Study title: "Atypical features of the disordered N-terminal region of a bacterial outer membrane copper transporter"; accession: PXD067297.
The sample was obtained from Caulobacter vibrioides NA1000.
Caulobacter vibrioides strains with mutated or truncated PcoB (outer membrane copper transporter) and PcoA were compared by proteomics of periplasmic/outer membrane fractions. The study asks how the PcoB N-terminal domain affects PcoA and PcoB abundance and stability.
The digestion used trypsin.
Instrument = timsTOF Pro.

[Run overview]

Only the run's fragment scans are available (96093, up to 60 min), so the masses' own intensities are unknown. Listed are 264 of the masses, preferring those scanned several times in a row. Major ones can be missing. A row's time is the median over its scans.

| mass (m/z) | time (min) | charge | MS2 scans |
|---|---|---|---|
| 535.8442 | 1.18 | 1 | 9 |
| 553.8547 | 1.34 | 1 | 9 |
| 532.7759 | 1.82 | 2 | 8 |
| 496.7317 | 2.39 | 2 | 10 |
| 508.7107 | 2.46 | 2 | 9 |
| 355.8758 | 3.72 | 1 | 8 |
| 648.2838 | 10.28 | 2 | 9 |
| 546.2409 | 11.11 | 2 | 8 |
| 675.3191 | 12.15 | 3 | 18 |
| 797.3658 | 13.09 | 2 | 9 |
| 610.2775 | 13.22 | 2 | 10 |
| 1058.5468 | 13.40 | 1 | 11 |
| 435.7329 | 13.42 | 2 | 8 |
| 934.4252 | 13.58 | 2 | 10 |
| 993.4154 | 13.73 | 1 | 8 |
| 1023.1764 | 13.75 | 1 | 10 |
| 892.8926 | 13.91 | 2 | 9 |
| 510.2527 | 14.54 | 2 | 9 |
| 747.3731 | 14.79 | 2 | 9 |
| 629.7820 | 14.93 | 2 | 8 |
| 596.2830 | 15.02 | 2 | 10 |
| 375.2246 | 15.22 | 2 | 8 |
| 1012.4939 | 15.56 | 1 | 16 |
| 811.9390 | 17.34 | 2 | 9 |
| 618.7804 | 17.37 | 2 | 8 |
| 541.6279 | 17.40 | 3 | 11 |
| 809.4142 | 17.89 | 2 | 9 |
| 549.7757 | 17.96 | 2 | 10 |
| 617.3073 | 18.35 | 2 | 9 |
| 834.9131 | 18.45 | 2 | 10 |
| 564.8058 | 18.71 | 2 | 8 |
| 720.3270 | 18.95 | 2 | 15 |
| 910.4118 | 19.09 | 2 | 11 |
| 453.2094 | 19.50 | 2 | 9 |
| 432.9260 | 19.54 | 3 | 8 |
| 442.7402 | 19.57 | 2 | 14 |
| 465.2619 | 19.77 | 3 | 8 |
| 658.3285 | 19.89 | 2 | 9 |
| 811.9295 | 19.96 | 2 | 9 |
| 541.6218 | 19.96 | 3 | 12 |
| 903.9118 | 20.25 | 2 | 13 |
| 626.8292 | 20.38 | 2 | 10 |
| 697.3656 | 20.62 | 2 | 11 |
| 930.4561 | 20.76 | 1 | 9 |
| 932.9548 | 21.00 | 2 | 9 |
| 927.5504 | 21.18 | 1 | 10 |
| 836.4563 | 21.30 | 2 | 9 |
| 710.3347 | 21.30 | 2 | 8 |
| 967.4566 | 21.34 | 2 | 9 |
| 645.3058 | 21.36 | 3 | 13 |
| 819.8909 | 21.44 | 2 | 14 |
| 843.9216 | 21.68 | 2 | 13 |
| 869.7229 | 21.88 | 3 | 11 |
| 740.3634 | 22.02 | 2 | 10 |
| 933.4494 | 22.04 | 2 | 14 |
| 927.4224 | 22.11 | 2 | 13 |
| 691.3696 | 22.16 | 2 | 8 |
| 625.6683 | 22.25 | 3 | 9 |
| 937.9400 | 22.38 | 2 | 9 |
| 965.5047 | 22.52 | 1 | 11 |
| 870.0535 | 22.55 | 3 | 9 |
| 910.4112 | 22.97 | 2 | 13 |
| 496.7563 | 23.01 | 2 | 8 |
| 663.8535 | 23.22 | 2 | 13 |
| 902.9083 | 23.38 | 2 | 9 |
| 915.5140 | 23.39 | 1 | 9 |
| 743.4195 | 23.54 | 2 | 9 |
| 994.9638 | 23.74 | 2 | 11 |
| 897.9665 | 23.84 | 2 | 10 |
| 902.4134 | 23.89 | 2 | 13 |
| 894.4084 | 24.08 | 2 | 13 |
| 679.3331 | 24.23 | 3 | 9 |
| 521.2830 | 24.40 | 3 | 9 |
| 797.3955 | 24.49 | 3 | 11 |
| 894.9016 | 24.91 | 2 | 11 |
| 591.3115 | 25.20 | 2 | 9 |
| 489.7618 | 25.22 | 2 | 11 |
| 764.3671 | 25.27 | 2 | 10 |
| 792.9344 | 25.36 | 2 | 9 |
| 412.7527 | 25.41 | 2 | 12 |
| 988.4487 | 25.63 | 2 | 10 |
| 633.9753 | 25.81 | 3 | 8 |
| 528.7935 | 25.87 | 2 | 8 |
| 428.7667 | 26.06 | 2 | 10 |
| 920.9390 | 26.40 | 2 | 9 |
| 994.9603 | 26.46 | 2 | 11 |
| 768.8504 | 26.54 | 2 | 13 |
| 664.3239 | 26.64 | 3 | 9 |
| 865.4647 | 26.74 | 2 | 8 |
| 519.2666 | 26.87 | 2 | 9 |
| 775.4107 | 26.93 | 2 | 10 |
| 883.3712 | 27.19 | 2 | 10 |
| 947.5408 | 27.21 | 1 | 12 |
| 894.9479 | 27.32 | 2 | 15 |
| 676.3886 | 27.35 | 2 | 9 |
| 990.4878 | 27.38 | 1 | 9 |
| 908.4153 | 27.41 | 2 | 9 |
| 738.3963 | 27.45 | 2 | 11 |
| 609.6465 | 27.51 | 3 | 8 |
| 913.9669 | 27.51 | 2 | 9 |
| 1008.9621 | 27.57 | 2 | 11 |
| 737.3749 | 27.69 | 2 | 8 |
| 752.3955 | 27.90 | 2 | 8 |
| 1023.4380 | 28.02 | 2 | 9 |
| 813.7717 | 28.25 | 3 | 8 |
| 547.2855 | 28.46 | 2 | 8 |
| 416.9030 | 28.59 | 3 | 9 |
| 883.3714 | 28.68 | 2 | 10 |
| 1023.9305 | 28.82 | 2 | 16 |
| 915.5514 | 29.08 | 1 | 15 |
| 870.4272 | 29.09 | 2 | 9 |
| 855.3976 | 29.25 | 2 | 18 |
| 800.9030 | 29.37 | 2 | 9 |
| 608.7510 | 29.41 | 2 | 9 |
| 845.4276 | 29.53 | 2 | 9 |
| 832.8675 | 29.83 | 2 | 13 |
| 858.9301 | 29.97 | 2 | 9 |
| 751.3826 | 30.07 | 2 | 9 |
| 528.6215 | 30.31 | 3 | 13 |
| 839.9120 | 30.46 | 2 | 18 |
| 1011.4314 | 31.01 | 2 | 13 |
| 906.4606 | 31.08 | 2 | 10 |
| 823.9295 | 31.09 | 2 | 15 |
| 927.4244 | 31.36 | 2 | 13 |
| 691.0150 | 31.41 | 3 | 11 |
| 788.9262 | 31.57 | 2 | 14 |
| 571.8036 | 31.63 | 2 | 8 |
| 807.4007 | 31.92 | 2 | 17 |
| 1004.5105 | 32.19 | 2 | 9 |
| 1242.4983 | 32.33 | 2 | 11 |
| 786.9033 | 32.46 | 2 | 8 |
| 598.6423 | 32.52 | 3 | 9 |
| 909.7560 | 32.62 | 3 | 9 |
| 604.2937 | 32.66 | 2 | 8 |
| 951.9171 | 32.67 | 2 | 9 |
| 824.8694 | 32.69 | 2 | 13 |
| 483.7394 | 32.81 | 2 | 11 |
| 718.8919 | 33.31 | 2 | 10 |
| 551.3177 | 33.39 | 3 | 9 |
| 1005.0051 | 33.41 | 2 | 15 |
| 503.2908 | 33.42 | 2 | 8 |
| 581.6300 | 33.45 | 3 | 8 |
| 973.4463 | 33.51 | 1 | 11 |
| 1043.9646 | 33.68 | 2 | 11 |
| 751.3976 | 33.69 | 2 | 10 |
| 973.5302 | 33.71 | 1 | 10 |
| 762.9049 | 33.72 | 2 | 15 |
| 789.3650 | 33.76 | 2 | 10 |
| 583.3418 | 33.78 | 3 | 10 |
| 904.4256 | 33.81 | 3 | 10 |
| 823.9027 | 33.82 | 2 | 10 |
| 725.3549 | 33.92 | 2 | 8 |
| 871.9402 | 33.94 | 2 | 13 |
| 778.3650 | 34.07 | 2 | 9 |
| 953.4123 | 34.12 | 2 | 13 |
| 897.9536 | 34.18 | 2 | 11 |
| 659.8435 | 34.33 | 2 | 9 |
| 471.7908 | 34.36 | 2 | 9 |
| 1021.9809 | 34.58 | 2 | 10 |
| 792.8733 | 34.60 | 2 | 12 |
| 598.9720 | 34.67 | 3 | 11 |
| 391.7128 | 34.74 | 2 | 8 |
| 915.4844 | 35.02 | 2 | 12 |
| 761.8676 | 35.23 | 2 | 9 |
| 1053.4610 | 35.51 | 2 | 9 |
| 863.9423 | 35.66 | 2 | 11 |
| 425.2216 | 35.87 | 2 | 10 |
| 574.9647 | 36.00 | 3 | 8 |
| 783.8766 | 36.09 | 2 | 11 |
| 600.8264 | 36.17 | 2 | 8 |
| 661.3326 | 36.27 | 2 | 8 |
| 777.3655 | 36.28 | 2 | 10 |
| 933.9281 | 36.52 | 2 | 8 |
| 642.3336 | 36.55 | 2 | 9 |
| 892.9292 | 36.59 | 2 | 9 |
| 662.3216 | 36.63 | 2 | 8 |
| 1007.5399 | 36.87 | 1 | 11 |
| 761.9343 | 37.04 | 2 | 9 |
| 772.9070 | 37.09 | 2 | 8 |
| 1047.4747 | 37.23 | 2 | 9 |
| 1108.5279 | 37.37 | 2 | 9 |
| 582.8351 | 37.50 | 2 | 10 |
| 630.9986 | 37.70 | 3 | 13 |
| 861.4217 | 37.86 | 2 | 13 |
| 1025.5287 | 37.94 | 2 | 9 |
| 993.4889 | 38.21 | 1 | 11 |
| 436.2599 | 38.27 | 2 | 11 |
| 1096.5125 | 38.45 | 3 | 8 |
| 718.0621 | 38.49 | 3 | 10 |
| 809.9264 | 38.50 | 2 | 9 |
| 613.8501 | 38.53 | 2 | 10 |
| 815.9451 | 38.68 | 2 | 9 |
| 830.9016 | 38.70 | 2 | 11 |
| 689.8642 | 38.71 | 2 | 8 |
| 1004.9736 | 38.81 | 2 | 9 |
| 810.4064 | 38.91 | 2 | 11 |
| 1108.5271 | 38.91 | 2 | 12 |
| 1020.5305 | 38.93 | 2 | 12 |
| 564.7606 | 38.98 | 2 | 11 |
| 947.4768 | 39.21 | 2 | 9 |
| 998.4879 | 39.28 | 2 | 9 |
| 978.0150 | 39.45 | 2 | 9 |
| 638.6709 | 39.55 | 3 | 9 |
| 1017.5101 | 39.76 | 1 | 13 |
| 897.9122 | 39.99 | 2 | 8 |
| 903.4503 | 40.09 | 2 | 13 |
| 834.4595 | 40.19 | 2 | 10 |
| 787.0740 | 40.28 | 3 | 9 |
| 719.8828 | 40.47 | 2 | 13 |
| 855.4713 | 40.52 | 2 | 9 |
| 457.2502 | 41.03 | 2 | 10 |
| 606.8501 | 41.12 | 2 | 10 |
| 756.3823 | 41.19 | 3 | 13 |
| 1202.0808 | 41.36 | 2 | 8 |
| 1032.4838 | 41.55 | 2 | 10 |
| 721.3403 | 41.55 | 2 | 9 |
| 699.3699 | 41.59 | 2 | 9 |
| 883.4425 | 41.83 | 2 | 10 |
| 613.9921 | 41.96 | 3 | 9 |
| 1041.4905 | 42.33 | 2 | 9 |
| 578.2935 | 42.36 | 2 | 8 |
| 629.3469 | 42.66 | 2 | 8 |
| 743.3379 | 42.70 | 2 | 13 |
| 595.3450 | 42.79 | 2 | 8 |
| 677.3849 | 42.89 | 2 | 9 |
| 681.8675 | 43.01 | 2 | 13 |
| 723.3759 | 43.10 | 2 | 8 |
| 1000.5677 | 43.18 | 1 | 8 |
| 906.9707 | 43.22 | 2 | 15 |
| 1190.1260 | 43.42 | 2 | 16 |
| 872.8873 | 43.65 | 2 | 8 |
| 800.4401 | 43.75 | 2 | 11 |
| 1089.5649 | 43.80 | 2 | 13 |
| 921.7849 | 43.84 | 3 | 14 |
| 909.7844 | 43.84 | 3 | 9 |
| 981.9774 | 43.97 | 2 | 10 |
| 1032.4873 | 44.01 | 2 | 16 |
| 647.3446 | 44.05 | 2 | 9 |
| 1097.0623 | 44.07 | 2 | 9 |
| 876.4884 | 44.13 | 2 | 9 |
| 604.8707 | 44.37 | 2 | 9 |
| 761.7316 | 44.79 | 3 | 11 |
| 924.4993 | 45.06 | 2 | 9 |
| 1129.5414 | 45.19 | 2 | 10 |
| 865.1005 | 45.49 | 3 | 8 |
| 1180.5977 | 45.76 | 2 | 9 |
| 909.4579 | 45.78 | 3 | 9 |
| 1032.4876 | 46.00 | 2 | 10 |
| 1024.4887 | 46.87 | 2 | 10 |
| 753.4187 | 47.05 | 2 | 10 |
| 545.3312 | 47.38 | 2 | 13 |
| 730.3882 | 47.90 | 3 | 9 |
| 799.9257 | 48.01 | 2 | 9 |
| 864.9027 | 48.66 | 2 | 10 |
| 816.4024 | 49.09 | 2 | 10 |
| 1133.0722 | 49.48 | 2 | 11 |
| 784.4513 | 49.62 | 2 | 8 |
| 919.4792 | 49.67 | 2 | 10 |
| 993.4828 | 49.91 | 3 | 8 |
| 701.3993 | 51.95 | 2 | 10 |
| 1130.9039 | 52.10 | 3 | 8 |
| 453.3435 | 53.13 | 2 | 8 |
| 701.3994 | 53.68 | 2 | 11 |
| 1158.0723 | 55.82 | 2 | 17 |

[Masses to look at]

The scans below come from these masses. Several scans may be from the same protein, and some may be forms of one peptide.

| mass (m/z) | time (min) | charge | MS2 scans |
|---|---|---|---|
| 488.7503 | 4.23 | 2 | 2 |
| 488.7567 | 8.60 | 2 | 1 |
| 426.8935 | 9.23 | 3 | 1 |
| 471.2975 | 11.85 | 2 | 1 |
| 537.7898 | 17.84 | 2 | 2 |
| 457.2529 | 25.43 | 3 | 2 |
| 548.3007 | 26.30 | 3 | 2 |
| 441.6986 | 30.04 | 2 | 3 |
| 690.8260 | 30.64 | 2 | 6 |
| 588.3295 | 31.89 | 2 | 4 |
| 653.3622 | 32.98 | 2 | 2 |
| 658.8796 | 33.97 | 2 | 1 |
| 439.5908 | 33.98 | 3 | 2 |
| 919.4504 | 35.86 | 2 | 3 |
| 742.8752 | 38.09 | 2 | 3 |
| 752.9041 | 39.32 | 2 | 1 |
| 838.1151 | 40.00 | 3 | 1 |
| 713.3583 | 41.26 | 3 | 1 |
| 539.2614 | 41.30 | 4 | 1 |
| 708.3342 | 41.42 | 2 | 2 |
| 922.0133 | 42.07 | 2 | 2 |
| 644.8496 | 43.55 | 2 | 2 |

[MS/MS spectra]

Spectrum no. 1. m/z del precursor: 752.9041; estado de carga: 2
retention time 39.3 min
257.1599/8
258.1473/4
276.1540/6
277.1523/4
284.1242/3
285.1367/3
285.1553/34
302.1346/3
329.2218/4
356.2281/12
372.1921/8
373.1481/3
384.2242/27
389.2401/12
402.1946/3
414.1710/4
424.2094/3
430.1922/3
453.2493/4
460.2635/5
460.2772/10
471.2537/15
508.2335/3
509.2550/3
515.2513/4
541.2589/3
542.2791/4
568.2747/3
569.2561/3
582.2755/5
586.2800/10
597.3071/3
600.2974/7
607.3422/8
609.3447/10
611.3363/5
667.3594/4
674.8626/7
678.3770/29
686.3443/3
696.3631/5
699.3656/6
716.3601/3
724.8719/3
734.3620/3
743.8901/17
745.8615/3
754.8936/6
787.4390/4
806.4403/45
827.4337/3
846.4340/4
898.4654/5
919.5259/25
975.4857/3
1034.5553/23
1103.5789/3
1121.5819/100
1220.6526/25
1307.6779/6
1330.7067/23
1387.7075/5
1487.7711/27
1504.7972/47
Assignments: 276.1540 y2 +EK, 389.2401 y3 +L, 460.2772 y4 +A, 607.3422 y5 +F, 678.3770 y6 +A, 806.4403 y7 +Q, 919.5259 y8 +I, 460.2635 y8++, 1034.5553 y9 +D, 1121.5819 y10 +S, 1220.6526 y11 +V, 674.8626 y12++ +Q, 285.1553 b3 +VGQ, 384.2242 b4 +V, 471.2537 b5 +S, 586.2800 b6 +D, 699.3656 b7 +I, 827.4337 b8 +Q, 898.4654 b9 +A, 258.1473 y2-H2O, 1103.5789 y10-H2O, 1330.7067 y12-H2O, 1387.7075 y13-H2O, 453.2493 b5-H2O, 568.2747 b6-H2O, 569.2561 b6-NH3, 257.1599 a3, 356.2281 a4, 743.8901 precursor-H2O++, 1504.7972 precursor, 284.1242 int VSD-H2O, 302.1346 int VSD, 430.1922 int QVSD
Proposed peptides:
- VGQVSDIQAFALEK | high, 99%

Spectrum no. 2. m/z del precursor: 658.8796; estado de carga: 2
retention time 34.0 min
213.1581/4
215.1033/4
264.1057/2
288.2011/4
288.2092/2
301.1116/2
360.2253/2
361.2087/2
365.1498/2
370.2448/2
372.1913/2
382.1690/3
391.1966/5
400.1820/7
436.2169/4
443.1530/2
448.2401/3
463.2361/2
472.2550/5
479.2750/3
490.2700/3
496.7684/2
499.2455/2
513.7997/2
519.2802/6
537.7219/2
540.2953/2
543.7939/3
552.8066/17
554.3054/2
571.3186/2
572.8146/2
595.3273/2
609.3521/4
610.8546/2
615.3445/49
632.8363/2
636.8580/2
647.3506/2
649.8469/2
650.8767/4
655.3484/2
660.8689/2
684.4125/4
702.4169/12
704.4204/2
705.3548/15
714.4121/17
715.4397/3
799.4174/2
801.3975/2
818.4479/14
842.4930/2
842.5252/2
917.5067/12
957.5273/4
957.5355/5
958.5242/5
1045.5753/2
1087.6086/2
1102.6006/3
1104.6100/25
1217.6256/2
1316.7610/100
Assignments: 288.2011 y2 +LR, 615.3445 y5 +PET, 714.4121 y6 +V, 842.5252 y7 +K, 957.5355 y8 +D, 479.2750 y8++, 1104.6100 y9 +F, 552.8066 y9++, 609.3521 y10++ +I, 213.1581 b2 +VI, 360.2253 b3 +F, 702.4169 b6 +DKV, 543.7939 y9-H2O++, 684.4125 b6-H2O, 1316.7610 precursor, 391.1966 int FDK
Proposed peptides:
- VIFDKVPETLR | high, 99%

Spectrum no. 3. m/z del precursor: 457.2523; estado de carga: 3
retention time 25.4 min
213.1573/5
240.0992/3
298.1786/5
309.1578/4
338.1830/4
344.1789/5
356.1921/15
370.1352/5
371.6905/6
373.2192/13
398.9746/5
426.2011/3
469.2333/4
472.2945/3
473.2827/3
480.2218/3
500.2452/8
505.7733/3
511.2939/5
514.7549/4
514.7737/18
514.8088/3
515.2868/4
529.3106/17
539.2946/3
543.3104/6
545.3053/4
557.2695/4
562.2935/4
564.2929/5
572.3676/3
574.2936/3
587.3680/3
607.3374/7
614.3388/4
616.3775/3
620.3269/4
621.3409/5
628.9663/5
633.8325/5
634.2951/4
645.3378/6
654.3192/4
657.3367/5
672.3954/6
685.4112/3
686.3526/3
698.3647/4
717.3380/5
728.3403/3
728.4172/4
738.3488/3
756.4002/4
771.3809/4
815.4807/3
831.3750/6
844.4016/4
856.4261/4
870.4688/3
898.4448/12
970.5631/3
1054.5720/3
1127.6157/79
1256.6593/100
Assignments: 373.2192 y3 +PTR, 529.3106 y5 +GV, 514.7737 y9++, 1127.6157 y10 +V, 1256.6593 y11 +E, 356.1921 y3-NH3, 511.2939 y5-H2O, 898.4448 y8-NH3, 505.7733 y9-H2O++, 620.3269 y11-NH3++, 298.1786 int VPT, 500.2452 int LRDD
Proposed peptides:
- IEVLRDDGVPTR | high, 99%

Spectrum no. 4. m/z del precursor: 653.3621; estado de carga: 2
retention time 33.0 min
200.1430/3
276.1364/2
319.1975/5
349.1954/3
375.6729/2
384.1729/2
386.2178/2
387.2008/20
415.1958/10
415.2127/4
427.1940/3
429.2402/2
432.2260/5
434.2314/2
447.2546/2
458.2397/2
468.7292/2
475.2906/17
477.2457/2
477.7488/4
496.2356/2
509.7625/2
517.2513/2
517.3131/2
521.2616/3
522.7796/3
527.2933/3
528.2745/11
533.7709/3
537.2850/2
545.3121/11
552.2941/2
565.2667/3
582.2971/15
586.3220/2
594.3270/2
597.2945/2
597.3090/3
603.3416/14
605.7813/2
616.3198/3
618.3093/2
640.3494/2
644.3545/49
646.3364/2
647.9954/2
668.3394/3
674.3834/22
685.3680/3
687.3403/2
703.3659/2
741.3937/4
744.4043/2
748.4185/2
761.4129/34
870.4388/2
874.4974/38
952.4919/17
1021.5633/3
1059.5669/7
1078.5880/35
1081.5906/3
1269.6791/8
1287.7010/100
Assignments: 319.1975 y3 +TAK, 475.2906 y5 +GV, 603.3416 y6 +Q, 674.3834 y7 +A, 761.4129 y8 +S, 874.4974 y9 +L, 1021.5633 y10 +F, 1078.5880 y11 +G, 432.2260 b4, 545.3121 b5 +L, 703.3659 b7 +SA, 586.3220 y6-NH3, 429.2402 y9-NH3++, 415.1958 b4-NH3, 527.2933 b5-H2O, 528.2745 b5-NH3, 685.3680 b7-H2O, 870.4388 b9-H2O, 200.1430 a2, 517.3131 a5, 644.3545 precursor-H2O++
Proposed peptides:
- QVGFLSAQGVTAK | high, 99%

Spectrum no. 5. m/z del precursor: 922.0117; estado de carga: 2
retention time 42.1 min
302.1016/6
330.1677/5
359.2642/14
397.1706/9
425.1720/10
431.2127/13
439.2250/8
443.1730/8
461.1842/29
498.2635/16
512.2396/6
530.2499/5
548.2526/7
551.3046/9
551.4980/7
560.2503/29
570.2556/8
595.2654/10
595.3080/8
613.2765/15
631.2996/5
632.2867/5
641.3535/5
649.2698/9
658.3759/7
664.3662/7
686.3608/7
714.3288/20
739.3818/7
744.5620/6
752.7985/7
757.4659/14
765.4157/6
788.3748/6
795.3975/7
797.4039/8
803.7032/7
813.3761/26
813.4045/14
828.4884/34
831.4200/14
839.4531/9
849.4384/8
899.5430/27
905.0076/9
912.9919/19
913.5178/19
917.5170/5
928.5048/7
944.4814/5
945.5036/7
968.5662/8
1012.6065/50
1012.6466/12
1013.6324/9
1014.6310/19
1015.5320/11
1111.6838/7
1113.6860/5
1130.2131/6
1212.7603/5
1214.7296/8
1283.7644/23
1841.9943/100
Assignments: 359.2642 y3 +VLK, 757.4659 y7, 828.4884 y8 +A, 899.5430 y9 +A, 1012.6065 y10 +L, 1111.6838 y11 +V, 1283.7644 y13 +AT, 461.1842 b4, 560.2503 b5 +V, 631.2996 b6 +A, 831.4200 b8 +TV, 944.4814 b9 +L, 1015.5320 b10 +A, 443.1730 b4-H2O, 613.2765 b6-H2O, 714.3288 b7-H2O, 813.4045 b8-H2O, 912.9919 precursor-H2O++, 330.1677 int TEV, 431.2127 int TTEV
Proposed peptides:
- ETTEVATVLAANQGVVLK | high, 99%

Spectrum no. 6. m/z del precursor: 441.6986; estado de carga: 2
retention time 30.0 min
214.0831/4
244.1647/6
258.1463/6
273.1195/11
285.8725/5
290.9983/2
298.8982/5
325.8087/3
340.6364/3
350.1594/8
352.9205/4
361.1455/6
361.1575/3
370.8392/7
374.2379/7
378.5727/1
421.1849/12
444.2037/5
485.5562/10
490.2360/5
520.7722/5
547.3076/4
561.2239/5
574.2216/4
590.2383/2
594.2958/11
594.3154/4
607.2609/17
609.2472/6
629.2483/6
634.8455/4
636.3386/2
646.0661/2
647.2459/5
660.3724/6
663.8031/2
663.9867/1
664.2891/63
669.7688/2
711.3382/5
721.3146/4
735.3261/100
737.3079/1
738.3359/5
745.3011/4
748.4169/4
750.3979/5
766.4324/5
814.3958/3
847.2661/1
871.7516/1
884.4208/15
Assignments: 421.1849 y3 +MDR, 607.2609 y4 +W, 664.2891 y5 +G, 735.3261 y6 +A, 273.1195 y2-NH3, 590.2383 y4-NH3, 444.2037 b4-H2O
Proposed peptides:
- FAGWMDR | high, 99%

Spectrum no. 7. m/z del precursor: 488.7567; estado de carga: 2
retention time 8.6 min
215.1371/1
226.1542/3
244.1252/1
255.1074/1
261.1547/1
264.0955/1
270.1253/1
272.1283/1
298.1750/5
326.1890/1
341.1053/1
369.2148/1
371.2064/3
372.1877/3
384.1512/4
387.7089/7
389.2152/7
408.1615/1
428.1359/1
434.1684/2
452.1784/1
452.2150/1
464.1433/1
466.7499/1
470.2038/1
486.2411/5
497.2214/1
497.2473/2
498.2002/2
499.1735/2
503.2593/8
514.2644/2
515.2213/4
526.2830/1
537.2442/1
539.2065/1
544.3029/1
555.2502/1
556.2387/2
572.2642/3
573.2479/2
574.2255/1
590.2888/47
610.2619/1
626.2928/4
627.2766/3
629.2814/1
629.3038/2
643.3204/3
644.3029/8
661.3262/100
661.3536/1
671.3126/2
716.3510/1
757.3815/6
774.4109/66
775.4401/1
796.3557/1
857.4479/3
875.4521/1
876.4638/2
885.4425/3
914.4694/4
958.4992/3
Assignments: 261.1547 y2 +NK, 389.2152 y3 +Q, 503.2593 y4 +N, 590.2888 y5 +S, 661.3262 y6 +A, 774.4109 y7 +I, 387.7089 y7++, 875.4521 y8 +T, 716.3510 b7, 244.1252 y2-NH3, 371.2064 y3-H2O, 372.1877 y3-NH3, 643.3204 y6-H2O, 644.3029 y6-NH3, 757.3815 y7-NH3, 857.4479 y8-H2O, 298.1750 b3-H2O, 369.2148 b4-H2O, 215.1371 int TI
Proposed peptides:
- TTIASNQNK | high, 99%

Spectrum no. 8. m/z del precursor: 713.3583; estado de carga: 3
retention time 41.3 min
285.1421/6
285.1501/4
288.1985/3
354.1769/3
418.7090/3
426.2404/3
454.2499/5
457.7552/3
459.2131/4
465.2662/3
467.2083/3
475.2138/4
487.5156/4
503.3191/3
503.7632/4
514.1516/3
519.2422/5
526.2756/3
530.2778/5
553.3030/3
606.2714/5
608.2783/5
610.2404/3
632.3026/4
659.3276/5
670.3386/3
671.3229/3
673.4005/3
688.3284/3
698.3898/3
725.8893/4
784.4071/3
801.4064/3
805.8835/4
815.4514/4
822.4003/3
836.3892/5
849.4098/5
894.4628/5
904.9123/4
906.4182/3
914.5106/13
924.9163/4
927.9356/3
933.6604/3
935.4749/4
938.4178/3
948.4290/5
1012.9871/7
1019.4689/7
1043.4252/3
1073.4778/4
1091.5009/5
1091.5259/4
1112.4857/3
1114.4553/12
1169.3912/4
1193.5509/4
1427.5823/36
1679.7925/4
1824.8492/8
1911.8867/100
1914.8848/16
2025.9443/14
Assignments: 519.2422 y5, 606.2714 y6 +S, 948.4290 y9 +NDL, 1019.4689 y10 +A, 1824.8492 y18, 1911.8867 y19 +S, 1012.9871 y20++ +I, 935.4749 b9, 1073.4778 y11-NH3
Proposed peptides:
- IISESGLNVIAANDLSDGAEK, carrying a sodium ion in place of a proton (+21.982 Da) at an undetermined site | low, 40%

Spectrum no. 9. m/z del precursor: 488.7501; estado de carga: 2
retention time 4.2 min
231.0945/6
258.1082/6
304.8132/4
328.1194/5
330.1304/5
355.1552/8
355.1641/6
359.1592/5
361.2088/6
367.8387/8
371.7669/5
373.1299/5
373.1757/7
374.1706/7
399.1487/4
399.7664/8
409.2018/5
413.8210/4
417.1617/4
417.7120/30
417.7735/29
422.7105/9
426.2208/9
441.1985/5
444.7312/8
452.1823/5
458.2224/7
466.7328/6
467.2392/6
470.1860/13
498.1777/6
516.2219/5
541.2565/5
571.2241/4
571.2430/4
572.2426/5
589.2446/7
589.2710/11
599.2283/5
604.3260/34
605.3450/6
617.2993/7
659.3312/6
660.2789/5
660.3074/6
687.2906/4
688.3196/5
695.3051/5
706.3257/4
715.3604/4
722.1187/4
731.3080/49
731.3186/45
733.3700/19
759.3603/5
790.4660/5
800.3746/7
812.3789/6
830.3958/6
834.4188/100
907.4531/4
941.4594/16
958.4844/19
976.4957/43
Assignments: 361.2088 y3 +DVK, 604.3260 y5 +DK, 733.3700 y6 +E, 834.4188 y7 +T, 417.7120 y7++, 373.1757 b4, 731.3186 b7 +DKD, 830.3958 b8 +V, 715.3604 y6-H2O, 409.2018 y7-NH3++, 355.1641 b4-H2O, 470.1860 b5-H2O, 812.3789 b8-H2O, 976.4957 precursor, 417.1617 int ATED, 458.2224 int DKDV
Proposed peptides:
- AATEDKDVK | high, 99%

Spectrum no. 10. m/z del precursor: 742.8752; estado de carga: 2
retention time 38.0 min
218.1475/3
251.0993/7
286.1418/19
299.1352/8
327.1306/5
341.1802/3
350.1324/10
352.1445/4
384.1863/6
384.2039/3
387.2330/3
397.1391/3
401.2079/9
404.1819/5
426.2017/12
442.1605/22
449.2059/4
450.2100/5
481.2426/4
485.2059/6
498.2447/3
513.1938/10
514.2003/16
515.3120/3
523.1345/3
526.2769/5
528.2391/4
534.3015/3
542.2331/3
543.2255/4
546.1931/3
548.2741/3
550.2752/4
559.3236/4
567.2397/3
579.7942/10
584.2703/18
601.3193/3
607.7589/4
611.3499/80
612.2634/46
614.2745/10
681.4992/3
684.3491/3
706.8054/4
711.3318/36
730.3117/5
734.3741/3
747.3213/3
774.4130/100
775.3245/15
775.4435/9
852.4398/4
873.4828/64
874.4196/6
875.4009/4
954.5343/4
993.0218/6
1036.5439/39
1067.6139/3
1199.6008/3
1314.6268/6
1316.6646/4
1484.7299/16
Assignments: 401.2079 y3 +PER, 611.3499 y5 +PL, 774.4130 y6 +Y, 873.4828 y7 +V, 1036.5439 y8 +Y, 1199.6008 y9 +Y, 1314.6268 y10 +D, 286.1418 b3 +VAD, 449.2059 b4 +Y, 612.2634 b5 +Y, 711.3318 b6 +V, 384.1863 y3-NH3, 584.2703 a5, 1484.7299 precursor, 327.1306 int YY, 350.1324 int ADY, 426.2017 int YYV, 442.1605 int DYY, 513.1938 int ADYY
Proposed peptides:
- VADYYVYPLPER | high, 99%

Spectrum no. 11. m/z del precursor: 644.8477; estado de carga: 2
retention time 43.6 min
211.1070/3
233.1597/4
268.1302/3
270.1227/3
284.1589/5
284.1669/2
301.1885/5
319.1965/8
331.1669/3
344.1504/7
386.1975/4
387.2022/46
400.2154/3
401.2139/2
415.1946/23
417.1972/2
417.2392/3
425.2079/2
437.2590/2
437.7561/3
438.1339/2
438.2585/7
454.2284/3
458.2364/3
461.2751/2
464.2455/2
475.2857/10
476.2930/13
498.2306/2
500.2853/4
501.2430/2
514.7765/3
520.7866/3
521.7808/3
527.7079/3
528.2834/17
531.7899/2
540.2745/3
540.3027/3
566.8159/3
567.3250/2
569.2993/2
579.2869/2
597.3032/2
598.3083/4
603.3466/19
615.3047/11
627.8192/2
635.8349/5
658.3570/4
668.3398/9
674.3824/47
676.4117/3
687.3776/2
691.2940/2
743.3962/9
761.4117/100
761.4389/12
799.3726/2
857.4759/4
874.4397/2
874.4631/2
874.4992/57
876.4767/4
Compared with scan 4, this peptide measures about 17.03 Da lighter. Recurring here: scan 4's y3, y5, y6, y7, y8 and y9. Shifted by that mass: scan 4's b4 to 415.1946, b5 to 528.2834.
Assignments: 319.1965 y3 +TAK, 475.2857 y5 +GV, 603.3466 y6 +Q, 674.3824 y7 +A, 761.4117 y8 +S, 874.4992 y9 +L, 437.7561 y9++, 211.1070 b2 +[Gln->pyro-Glu]-QV, 268.1302 b3 +G, 415.1946 b4 +F, 528.2834 b5 +L, 615.3047 b6 +S, 301.1885 y3-H2O, 743.3962 y8-H2O, 857.4759 y9-NH3, 597.3032 b6-H2O, 668.3398 b7-H2O, 387.2022 a4, 500.2853 a5, 635.8349 precursor-H2O++, 400.2154 int LSAQ
Proposed peptides:
- [Gln->pyro-Glu]-QVGFLSAQGVTAK | high, 99%

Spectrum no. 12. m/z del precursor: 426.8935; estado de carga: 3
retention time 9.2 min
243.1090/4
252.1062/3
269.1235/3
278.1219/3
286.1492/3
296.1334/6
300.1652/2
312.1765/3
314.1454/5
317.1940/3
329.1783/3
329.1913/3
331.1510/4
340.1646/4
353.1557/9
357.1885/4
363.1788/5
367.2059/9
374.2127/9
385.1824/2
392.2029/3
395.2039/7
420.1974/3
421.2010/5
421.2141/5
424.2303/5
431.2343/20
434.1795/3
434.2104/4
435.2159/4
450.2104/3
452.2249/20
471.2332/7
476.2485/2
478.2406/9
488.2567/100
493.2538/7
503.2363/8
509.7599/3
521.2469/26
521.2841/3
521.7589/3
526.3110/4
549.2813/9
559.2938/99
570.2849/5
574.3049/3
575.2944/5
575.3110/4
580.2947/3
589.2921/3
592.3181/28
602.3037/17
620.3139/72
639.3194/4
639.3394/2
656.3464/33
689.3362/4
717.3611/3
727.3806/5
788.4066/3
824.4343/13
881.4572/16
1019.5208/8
Assignments: no ion series assigned
Proposed peptides: unassigned
Part of the spectrum fits: VTGHGPAPAGGGAAR/3 at m/z 425.89, with 317.1940 y3, 374.2127 y4, 395.2039 b4, 431.2343 y5, 452.2249 b5, 488.2567 y6, 549.2813 b6, 559.2938 y7, 620.3139 b7, 656.3464 y8, 727.3806 y9, 788.4066 b9, 824.4343 y10, 881.4572 y11

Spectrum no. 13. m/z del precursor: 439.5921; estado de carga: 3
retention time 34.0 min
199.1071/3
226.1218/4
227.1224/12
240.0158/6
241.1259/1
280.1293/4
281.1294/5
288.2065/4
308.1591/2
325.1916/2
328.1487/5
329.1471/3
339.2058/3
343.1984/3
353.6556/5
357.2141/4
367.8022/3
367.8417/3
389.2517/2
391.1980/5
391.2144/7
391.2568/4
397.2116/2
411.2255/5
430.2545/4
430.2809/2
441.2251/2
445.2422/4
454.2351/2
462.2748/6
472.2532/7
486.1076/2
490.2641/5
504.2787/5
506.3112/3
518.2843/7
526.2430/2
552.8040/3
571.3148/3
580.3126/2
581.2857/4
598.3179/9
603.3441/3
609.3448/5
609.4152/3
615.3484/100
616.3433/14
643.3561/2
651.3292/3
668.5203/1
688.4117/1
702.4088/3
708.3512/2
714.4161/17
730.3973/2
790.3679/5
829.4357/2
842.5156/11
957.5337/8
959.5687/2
The same neutral mass as scan 2, in a different charge state and at about the same time. Recurring here: that scan's b6, y2, y5, y6, y7, y8, y9++ and y10++.
Assignments: 288.2065 y2 +LR, 389.2517 y3 +T, 518.2843 y4 +E, 615.3484 y5 +P, 714.4161 y6 +V, 842.5156 y7 +K, 957.5337 y8 +D, 552.8040 y9++ +F, 609.3448 y10++ +I, 603.3441 b5, 702.4088 b6 +V, 598.3179 y5-NH3, 343.1984 b6-NH3++, 328.1487 int PET, 391.1980 int FDK, 490.2641 int FDKV, 504.2787 int IFDK
Proposed peptides:
- VIFDKVPETLR | high, 99%

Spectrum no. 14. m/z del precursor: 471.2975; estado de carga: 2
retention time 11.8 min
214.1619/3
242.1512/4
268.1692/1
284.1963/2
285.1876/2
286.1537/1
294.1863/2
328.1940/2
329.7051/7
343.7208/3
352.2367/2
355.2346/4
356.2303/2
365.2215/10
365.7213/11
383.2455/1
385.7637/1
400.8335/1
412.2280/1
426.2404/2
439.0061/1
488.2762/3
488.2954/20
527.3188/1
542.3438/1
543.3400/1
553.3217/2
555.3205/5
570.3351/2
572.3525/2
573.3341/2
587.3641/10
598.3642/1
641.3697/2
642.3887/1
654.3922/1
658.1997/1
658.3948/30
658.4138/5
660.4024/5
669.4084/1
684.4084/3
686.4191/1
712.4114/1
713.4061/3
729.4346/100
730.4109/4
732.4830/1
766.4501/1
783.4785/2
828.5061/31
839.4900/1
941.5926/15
Assignments: 488.2954 y4, 587.3641 y5 +V, 294.1863 y5++, 658.3948 y6 +A, 329.7051 y6++, 729.4346 y7 +A, 365.2215 y7++, 828.5061 y8 +V, 284.1963 b3 +IVA, 355.2346 b4 +A, 286.1537 y3-NH3, 570.3351 y5-NH3, 641.3697 y6-NH3, 712.4114 y7-NH3, 941.5926 precursor, 242.1512 int VAA, 356.2303 int AVK[Carbamidomethyl]
Proposed peptides:
- IVAAVK[Carbamidomethyl]GAR | medium, 70%

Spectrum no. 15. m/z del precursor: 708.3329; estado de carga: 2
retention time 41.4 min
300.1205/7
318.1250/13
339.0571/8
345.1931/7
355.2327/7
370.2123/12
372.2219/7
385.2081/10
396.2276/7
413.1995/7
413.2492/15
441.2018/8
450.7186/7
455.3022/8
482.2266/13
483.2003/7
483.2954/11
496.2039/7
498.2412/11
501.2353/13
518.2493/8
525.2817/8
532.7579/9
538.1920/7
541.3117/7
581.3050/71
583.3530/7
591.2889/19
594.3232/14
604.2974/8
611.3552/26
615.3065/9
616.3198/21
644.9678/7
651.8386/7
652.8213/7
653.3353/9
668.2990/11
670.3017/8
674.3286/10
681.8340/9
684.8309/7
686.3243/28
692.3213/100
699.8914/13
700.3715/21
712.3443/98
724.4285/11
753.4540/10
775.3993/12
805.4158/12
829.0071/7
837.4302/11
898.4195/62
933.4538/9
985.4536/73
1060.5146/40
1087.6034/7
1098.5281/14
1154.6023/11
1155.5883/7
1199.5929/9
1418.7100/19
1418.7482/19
Assignments: 581.3050 y5, 712.3443 y6 +M, 898.4195 y7 +W, 985.4536 y8 +S, 1098.5281 y9 +L, 1199.5929 y10 +T, 318.1250 b3 +EST, 518.2493 b5 +LS, 441.2018 y7-NH3++, 591.2889 y10-H2O++, 300.1205 b3-H2O, 413.1995 b4-H2O, 686.3243 b6-H2O
Proposed peptides:
- ESTLSWMGSVYR | high, 99%

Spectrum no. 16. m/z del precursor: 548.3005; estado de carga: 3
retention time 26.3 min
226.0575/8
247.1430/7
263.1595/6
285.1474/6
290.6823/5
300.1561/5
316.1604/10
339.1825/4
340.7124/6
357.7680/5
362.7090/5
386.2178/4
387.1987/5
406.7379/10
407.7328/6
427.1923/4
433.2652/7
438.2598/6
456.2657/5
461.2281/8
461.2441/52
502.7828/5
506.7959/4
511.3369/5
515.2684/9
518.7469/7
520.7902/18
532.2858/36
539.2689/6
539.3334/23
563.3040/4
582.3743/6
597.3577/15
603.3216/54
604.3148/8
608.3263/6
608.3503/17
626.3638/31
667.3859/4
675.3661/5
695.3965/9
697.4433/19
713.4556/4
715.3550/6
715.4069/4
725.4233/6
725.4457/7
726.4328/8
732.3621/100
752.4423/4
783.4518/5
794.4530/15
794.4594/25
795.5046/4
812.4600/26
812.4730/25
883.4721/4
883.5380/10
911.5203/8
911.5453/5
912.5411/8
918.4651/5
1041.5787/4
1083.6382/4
Assignments: 461.2441 y5, 532.2858 y6 +A, 603.3216 y7 +A, 732.3621 y8 +E, 918.4651 y10 +SV, 539.3334 b5, 626.3638 b6 +S, 725.4233 b7 +V, 812.4600 b8 +S, 406.7379 b8++, 911.5203 b9 +V, 456.2657 b9++, 520.7902 b10++ +E, 316.1604 y3-NH3, 386.2178 y4-H2O, 387.1987 y4-NH3, 608.3503 b6-H2O, 794.4530 b8-H2O, 675.3661 b15-H2O++, 511.3369 a5, 883.5380 a9, 300.1561 int VEA
Proposed peptides:
- ARPTLSVSVEAAGAGTR | high, 99%

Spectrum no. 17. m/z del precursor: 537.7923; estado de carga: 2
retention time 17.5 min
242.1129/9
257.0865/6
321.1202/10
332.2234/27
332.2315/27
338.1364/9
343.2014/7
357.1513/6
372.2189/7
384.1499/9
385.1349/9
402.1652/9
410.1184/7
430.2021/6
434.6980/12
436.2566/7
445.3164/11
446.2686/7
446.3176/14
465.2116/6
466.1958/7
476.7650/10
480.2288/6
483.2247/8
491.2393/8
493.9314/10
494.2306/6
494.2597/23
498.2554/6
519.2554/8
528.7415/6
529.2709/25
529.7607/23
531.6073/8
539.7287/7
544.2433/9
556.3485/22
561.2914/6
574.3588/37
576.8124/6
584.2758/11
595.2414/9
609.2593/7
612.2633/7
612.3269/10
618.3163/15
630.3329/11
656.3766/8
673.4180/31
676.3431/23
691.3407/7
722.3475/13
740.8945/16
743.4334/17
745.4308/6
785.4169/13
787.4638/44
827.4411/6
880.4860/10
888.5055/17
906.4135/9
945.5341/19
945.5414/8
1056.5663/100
Assignments: 332.2315 y3 +GKK, 445.3164 y4 +L, 574.3588 y5 +E, 673.4180 y6 +V, 787.4638 y7 +N, 888.5055 y8 +T, 945.5341 y9 +G, 402.1652 b4, 556.3485 y5-H2O, 384.1499 b4-H2O, 385.1349 b4-NH3, 483.2247 b5-H2O, 612.2633 b6-H2O, 529.2709 precursor-NH3++
Proposed peptides:
- EGTNVELGKK | high, 99%

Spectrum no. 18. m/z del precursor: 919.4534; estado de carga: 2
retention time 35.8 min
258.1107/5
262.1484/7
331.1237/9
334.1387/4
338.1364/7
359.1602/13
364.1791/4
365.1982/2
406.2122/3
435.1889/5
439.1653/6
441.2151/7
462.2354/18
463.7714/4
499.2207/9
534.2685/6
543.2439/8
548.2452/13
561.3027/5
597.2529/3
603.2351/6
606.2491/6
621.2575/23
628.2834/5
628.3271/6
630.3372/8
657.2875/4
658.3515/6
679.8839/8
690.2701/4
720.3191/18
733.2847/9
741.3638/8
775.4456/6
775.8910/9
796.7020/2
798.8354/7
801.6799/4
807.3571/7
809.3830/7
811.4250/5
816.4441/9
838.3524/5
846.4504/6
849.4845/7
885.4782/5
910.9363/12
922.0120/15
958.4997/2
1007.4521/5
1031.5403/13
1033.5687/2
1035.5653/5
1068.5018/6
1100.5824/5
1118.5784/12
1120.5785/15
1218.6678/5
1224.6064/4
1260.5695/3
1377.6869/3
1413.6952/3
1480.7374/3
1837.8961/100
Assignments: 262.1484 y2 +SR, 462.2354 y4 +AE, 561.3027 y5 +V, 775.4456 y7 +TL, 1031.5403 y10 +GQA, 1118.5784 y11 +S, 775.8910 y15++, 359.1602 b4, 621.2575 b6 +FD, 720.3191 b7 +V, 807.3571 b8 +S, 1100.5824 y11-H2O, 603.2351 b6-H2O, 1260.5695 b13-NH3, 910.9363 precursor-NH3++, 1837.8961 precursor, 258.1107 int GEA
Proposed peptides:
- TGEAFDVSGQATLVAESR | high, 99%

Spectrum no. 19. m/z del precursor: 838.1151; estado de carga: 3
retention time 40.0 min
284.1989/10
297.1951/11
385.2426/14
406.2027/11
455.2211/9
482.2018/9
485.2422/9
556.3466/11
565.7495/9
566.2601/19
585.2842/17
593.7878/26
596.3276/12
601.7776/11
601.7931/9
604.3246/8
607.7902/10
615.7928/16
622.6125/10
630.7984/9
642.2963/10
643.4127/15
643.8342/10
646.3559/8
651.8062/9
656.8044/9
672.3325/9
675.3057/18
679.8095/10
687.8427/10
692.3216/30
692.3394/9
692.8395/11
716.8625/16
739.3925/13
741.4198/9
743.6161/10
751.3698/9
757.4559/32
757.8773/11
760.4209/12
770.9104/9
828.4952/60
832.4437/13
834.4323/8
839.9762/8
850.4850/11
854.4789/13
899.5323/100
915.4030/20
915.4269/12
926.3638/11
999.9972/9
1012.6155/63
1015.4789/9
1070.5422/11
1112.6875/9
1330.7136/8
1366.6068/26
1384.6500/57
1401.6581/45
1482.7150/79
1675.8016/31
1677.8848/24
Against scan 5, the neutral mass is about 669.31 Da heavier. Shared peaks include that scan's y7, y8, y9 and y10.
Assignments: 643.4127 y6, 757.4559 y7 +N, 828.4952 y8 +A, 899.5323 y9 +A, 1012.6155 y10 +L, 556.3466 y11++ +V, 565.7495 b11++, 1401.6581 b14 +VAT, 642.2963 b13-NH3++, 692.3216 b14-H2O++, 1482.7150 b15-H2O, 832.4437 precursor-NH3+++, 284.1989 int VLA, 385.2426 int ATVL
Proposed peptides:
- TNPGDGKETTEVATVLAANQGVVLK | fairly high, 90%

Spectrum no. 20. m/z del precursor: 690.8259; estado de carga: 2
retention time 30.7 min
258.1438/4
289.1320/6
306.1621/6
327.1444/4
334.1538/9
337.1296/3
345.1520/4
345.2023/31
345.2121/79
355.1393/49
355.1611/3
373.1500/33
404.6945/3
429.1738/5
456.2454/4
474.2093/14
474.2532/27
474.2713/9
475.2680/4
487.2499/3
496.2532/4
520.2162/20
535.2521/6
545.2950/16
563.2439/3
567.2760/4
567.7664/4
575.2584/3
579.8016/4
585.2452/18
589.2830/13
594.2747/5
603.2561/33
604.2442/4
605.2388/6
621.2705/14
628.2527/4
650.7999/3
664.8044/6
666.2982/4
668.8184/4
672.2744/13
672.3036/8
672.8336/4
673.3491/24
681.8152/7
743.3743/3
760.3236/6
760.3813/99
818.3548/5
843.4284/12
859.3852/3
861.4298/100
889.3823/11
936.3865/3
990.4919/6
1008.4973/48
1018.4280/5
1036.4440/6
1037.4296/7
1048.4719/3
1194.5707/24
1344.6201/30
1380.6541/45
Assignments: 345.2121 y3 +PTK, 474.2532 y4 +E, 545.2950 y5 +A, 673.3491 y6 +Q, 760.3813 y7 +S, 861.4298 y8 +T, 1008.4973 y9 +F, 1194.5707 y10 +W, 373.1500 b3 +EGW, 520.2162 b4 +F, 621.2705 b5 +T, 1036.4440 b9, 456.2454 y4-H2O, 843.4284 y8-H2O, 990.4919 y9-H2O, 589.2830 y10-NH3++, 355.1393 b3-H2O, 603.2561 b5-H2O, 818.3548 b7-H2O, 889.3823 b8-H2O, 1018.4280 b9-H2O, 345.1520 a3, 681.8152 precursor-H2O++, 306.1621 int WF-CO, 334.1538 int WF
Proposed peptides:
- EGWFTSQAEPTK | high, 99%

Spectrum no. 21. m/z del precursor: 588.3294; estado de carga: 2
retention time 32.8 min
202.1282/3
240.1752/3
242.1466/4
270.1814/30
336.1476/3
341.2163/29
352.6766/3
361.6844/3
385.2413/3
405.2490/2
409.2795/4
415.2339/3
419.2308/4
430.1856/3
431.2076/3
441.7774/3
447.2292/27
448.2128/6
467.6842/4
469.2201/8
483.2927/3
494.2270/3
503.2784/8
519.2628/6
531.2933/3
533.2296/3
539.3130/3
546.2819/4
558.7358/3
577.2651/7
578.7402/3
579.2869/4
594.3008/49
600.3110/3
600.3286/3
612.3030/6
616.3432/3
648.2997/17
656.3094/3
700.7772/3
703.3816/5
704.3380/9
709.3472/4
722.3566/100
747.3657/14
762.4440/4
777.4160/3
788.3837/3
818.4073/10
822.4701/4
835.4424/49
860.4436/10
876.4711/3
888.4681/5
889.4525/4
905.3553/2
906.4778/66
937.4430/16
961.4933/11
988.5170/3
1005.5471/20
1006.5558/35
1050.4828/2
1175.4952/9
Assignments: 447.2292 y4, 594.3008 y5 +F, 722.3566 y6 +Q, 361.6844 y6++, 835.4424 y7 +I, 906.4778 y8 +A, 1005.5471 y9 +V, 503.2784 y9++, 270.1814 b3 +AVV, 341.2163 b4 +A, 577.2651 y5-NH3, 704.3380 y6-H2O, 352.6766 y6-H2O++, 818.4073 y7-NH3, 888.4681 y8-H2O, 889.4525 y8-NH3, 988.5170 y9-NH3
Proposed peptides:
- AVVAIQFSNAR | high, 99%

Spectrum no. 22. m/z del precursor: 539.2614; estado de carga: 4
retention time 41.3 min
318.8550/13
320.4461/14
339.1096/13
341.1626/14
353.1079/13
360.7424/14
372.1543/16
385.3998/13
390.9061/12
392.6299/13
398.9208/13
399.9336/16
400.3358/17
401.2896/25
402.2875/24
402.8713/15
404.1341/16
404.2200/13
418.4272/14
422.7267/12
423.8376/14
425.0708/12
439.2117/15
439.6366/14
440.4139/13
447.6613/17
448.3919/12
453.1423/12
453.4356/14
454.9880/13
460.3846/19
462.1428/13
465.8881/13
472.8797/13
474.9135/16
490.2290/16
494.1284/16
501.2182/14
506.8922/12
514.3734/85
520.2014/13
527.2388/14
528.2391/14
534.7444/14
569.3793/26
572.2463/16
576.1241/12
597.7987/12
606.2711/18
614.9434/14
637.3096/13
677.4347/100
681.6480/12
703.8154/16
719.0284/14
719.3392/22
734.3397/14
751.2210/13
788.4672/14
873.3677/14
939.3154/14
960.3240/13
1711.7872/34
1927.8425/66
Assignments: no ion series assigned
Proposed peptides: unassigned

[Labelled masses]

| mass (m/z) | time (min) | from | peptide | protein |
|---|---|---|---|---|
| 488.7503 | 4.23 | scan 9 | AATEDKDVK | sppA |
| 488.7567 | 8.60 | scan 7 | TTIASNQNK | DUF4139 domain-containing protein (A0A0H3C8L8) |
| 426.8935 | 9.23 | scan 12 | not assigned | - |
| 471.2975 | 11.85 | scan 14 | IVAAVK[Carbamidomethyl]GAR (uncertain) | sucC, if the peptide is right |
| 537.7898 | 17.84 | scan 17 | EGTNVELGKK | sucC |
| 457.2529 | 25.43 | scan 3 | IEVLRDDGVPTR | DUF4139 domain-containing protein (A0A0H3C8L8) |
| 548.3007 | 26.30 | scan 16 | ARPTLSVSVEAAGAGTR | DUF4139 domain-containing protein (A0A0H3C8L8) |
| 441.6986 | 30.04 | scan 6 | FAGWMDR | sppA |
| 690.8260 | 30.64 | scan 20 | EGWFTSQAEPTK | DUF4139 domain-containing protein (A0A0H3C8L8) |
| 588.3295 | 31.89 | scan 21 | AVVAIQFSNAR | DUF4139 domain-containing protein (A0A0H3C8L8) |
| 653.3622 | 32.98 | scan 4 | QVGFLSAQGVTAK | DUF4139 domain-containing protein (A0A0H3C8L8) |
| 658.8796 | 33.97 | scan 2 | VIFDKVPETLR | DUF4139 domain-containing protein (A0A0H3C8L8) |
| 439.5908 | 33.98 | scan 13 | VIFDKVPETLR | DUF4139 domain-containing protein (A0A0H3C8L8) |
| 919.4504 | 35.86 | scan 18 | TGEAFDVSGQATLVAESR | DUF4139 domain-containing protein (A0A0H3C8L8) |
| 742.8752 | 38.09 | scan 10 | VADYYVYPLPER | DUF4139 domain-containing protein (A0A0H3C8L8) |
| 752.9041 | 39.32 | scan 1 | VGQVSDIQAFALEK | sppA |
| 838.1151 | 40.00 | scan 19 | TNPGDGKETTEVATVLAANQGVVLK | DUF4139 domain-containing protein (A0A0H3C8L8) |
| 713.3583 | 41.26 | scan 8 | IISESGLNVIAANDLSDGAEK with a sodium ion in place of a proton (+21.982 Da); the site is not settled (only a guess) | sucC, if the peptide is right |
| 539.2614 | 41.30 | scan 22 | not assigned | - |
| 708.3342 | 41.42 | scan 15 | ESTLSWMGSVYR | sppA |
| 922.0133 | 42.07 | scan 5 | ETTEVATVLAANQGVVLK | DUF4139 domain-containing protein (A0A0H3C8L8) |
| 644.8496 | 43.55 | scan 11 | [Gln->pyro-Glu]-QVGFLSAQGVTAK | DUF4139 domain-containing protein (A0A0H3C8L8) |

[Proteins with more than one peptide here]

- Scans 1, 6, 9 and 15: 4 peptides of Signal peptide peptidase A (sppA, A0A0H3C8B4). These scans cover residues 206-217, 257-270, 335-343 and 456-462 of its 594 residues.
- Scans 2, 3, 4, 5, 7, 10, 11, 13, 16, 18, 19, 20 and 21: 11 peptides of DUF4139 domain-containing protein (CCNA_01090, A0A0H3C8L8). These scans cover residues 105-129, 134-173, 258-291, 298-320 and 365-382 of its 456 residues.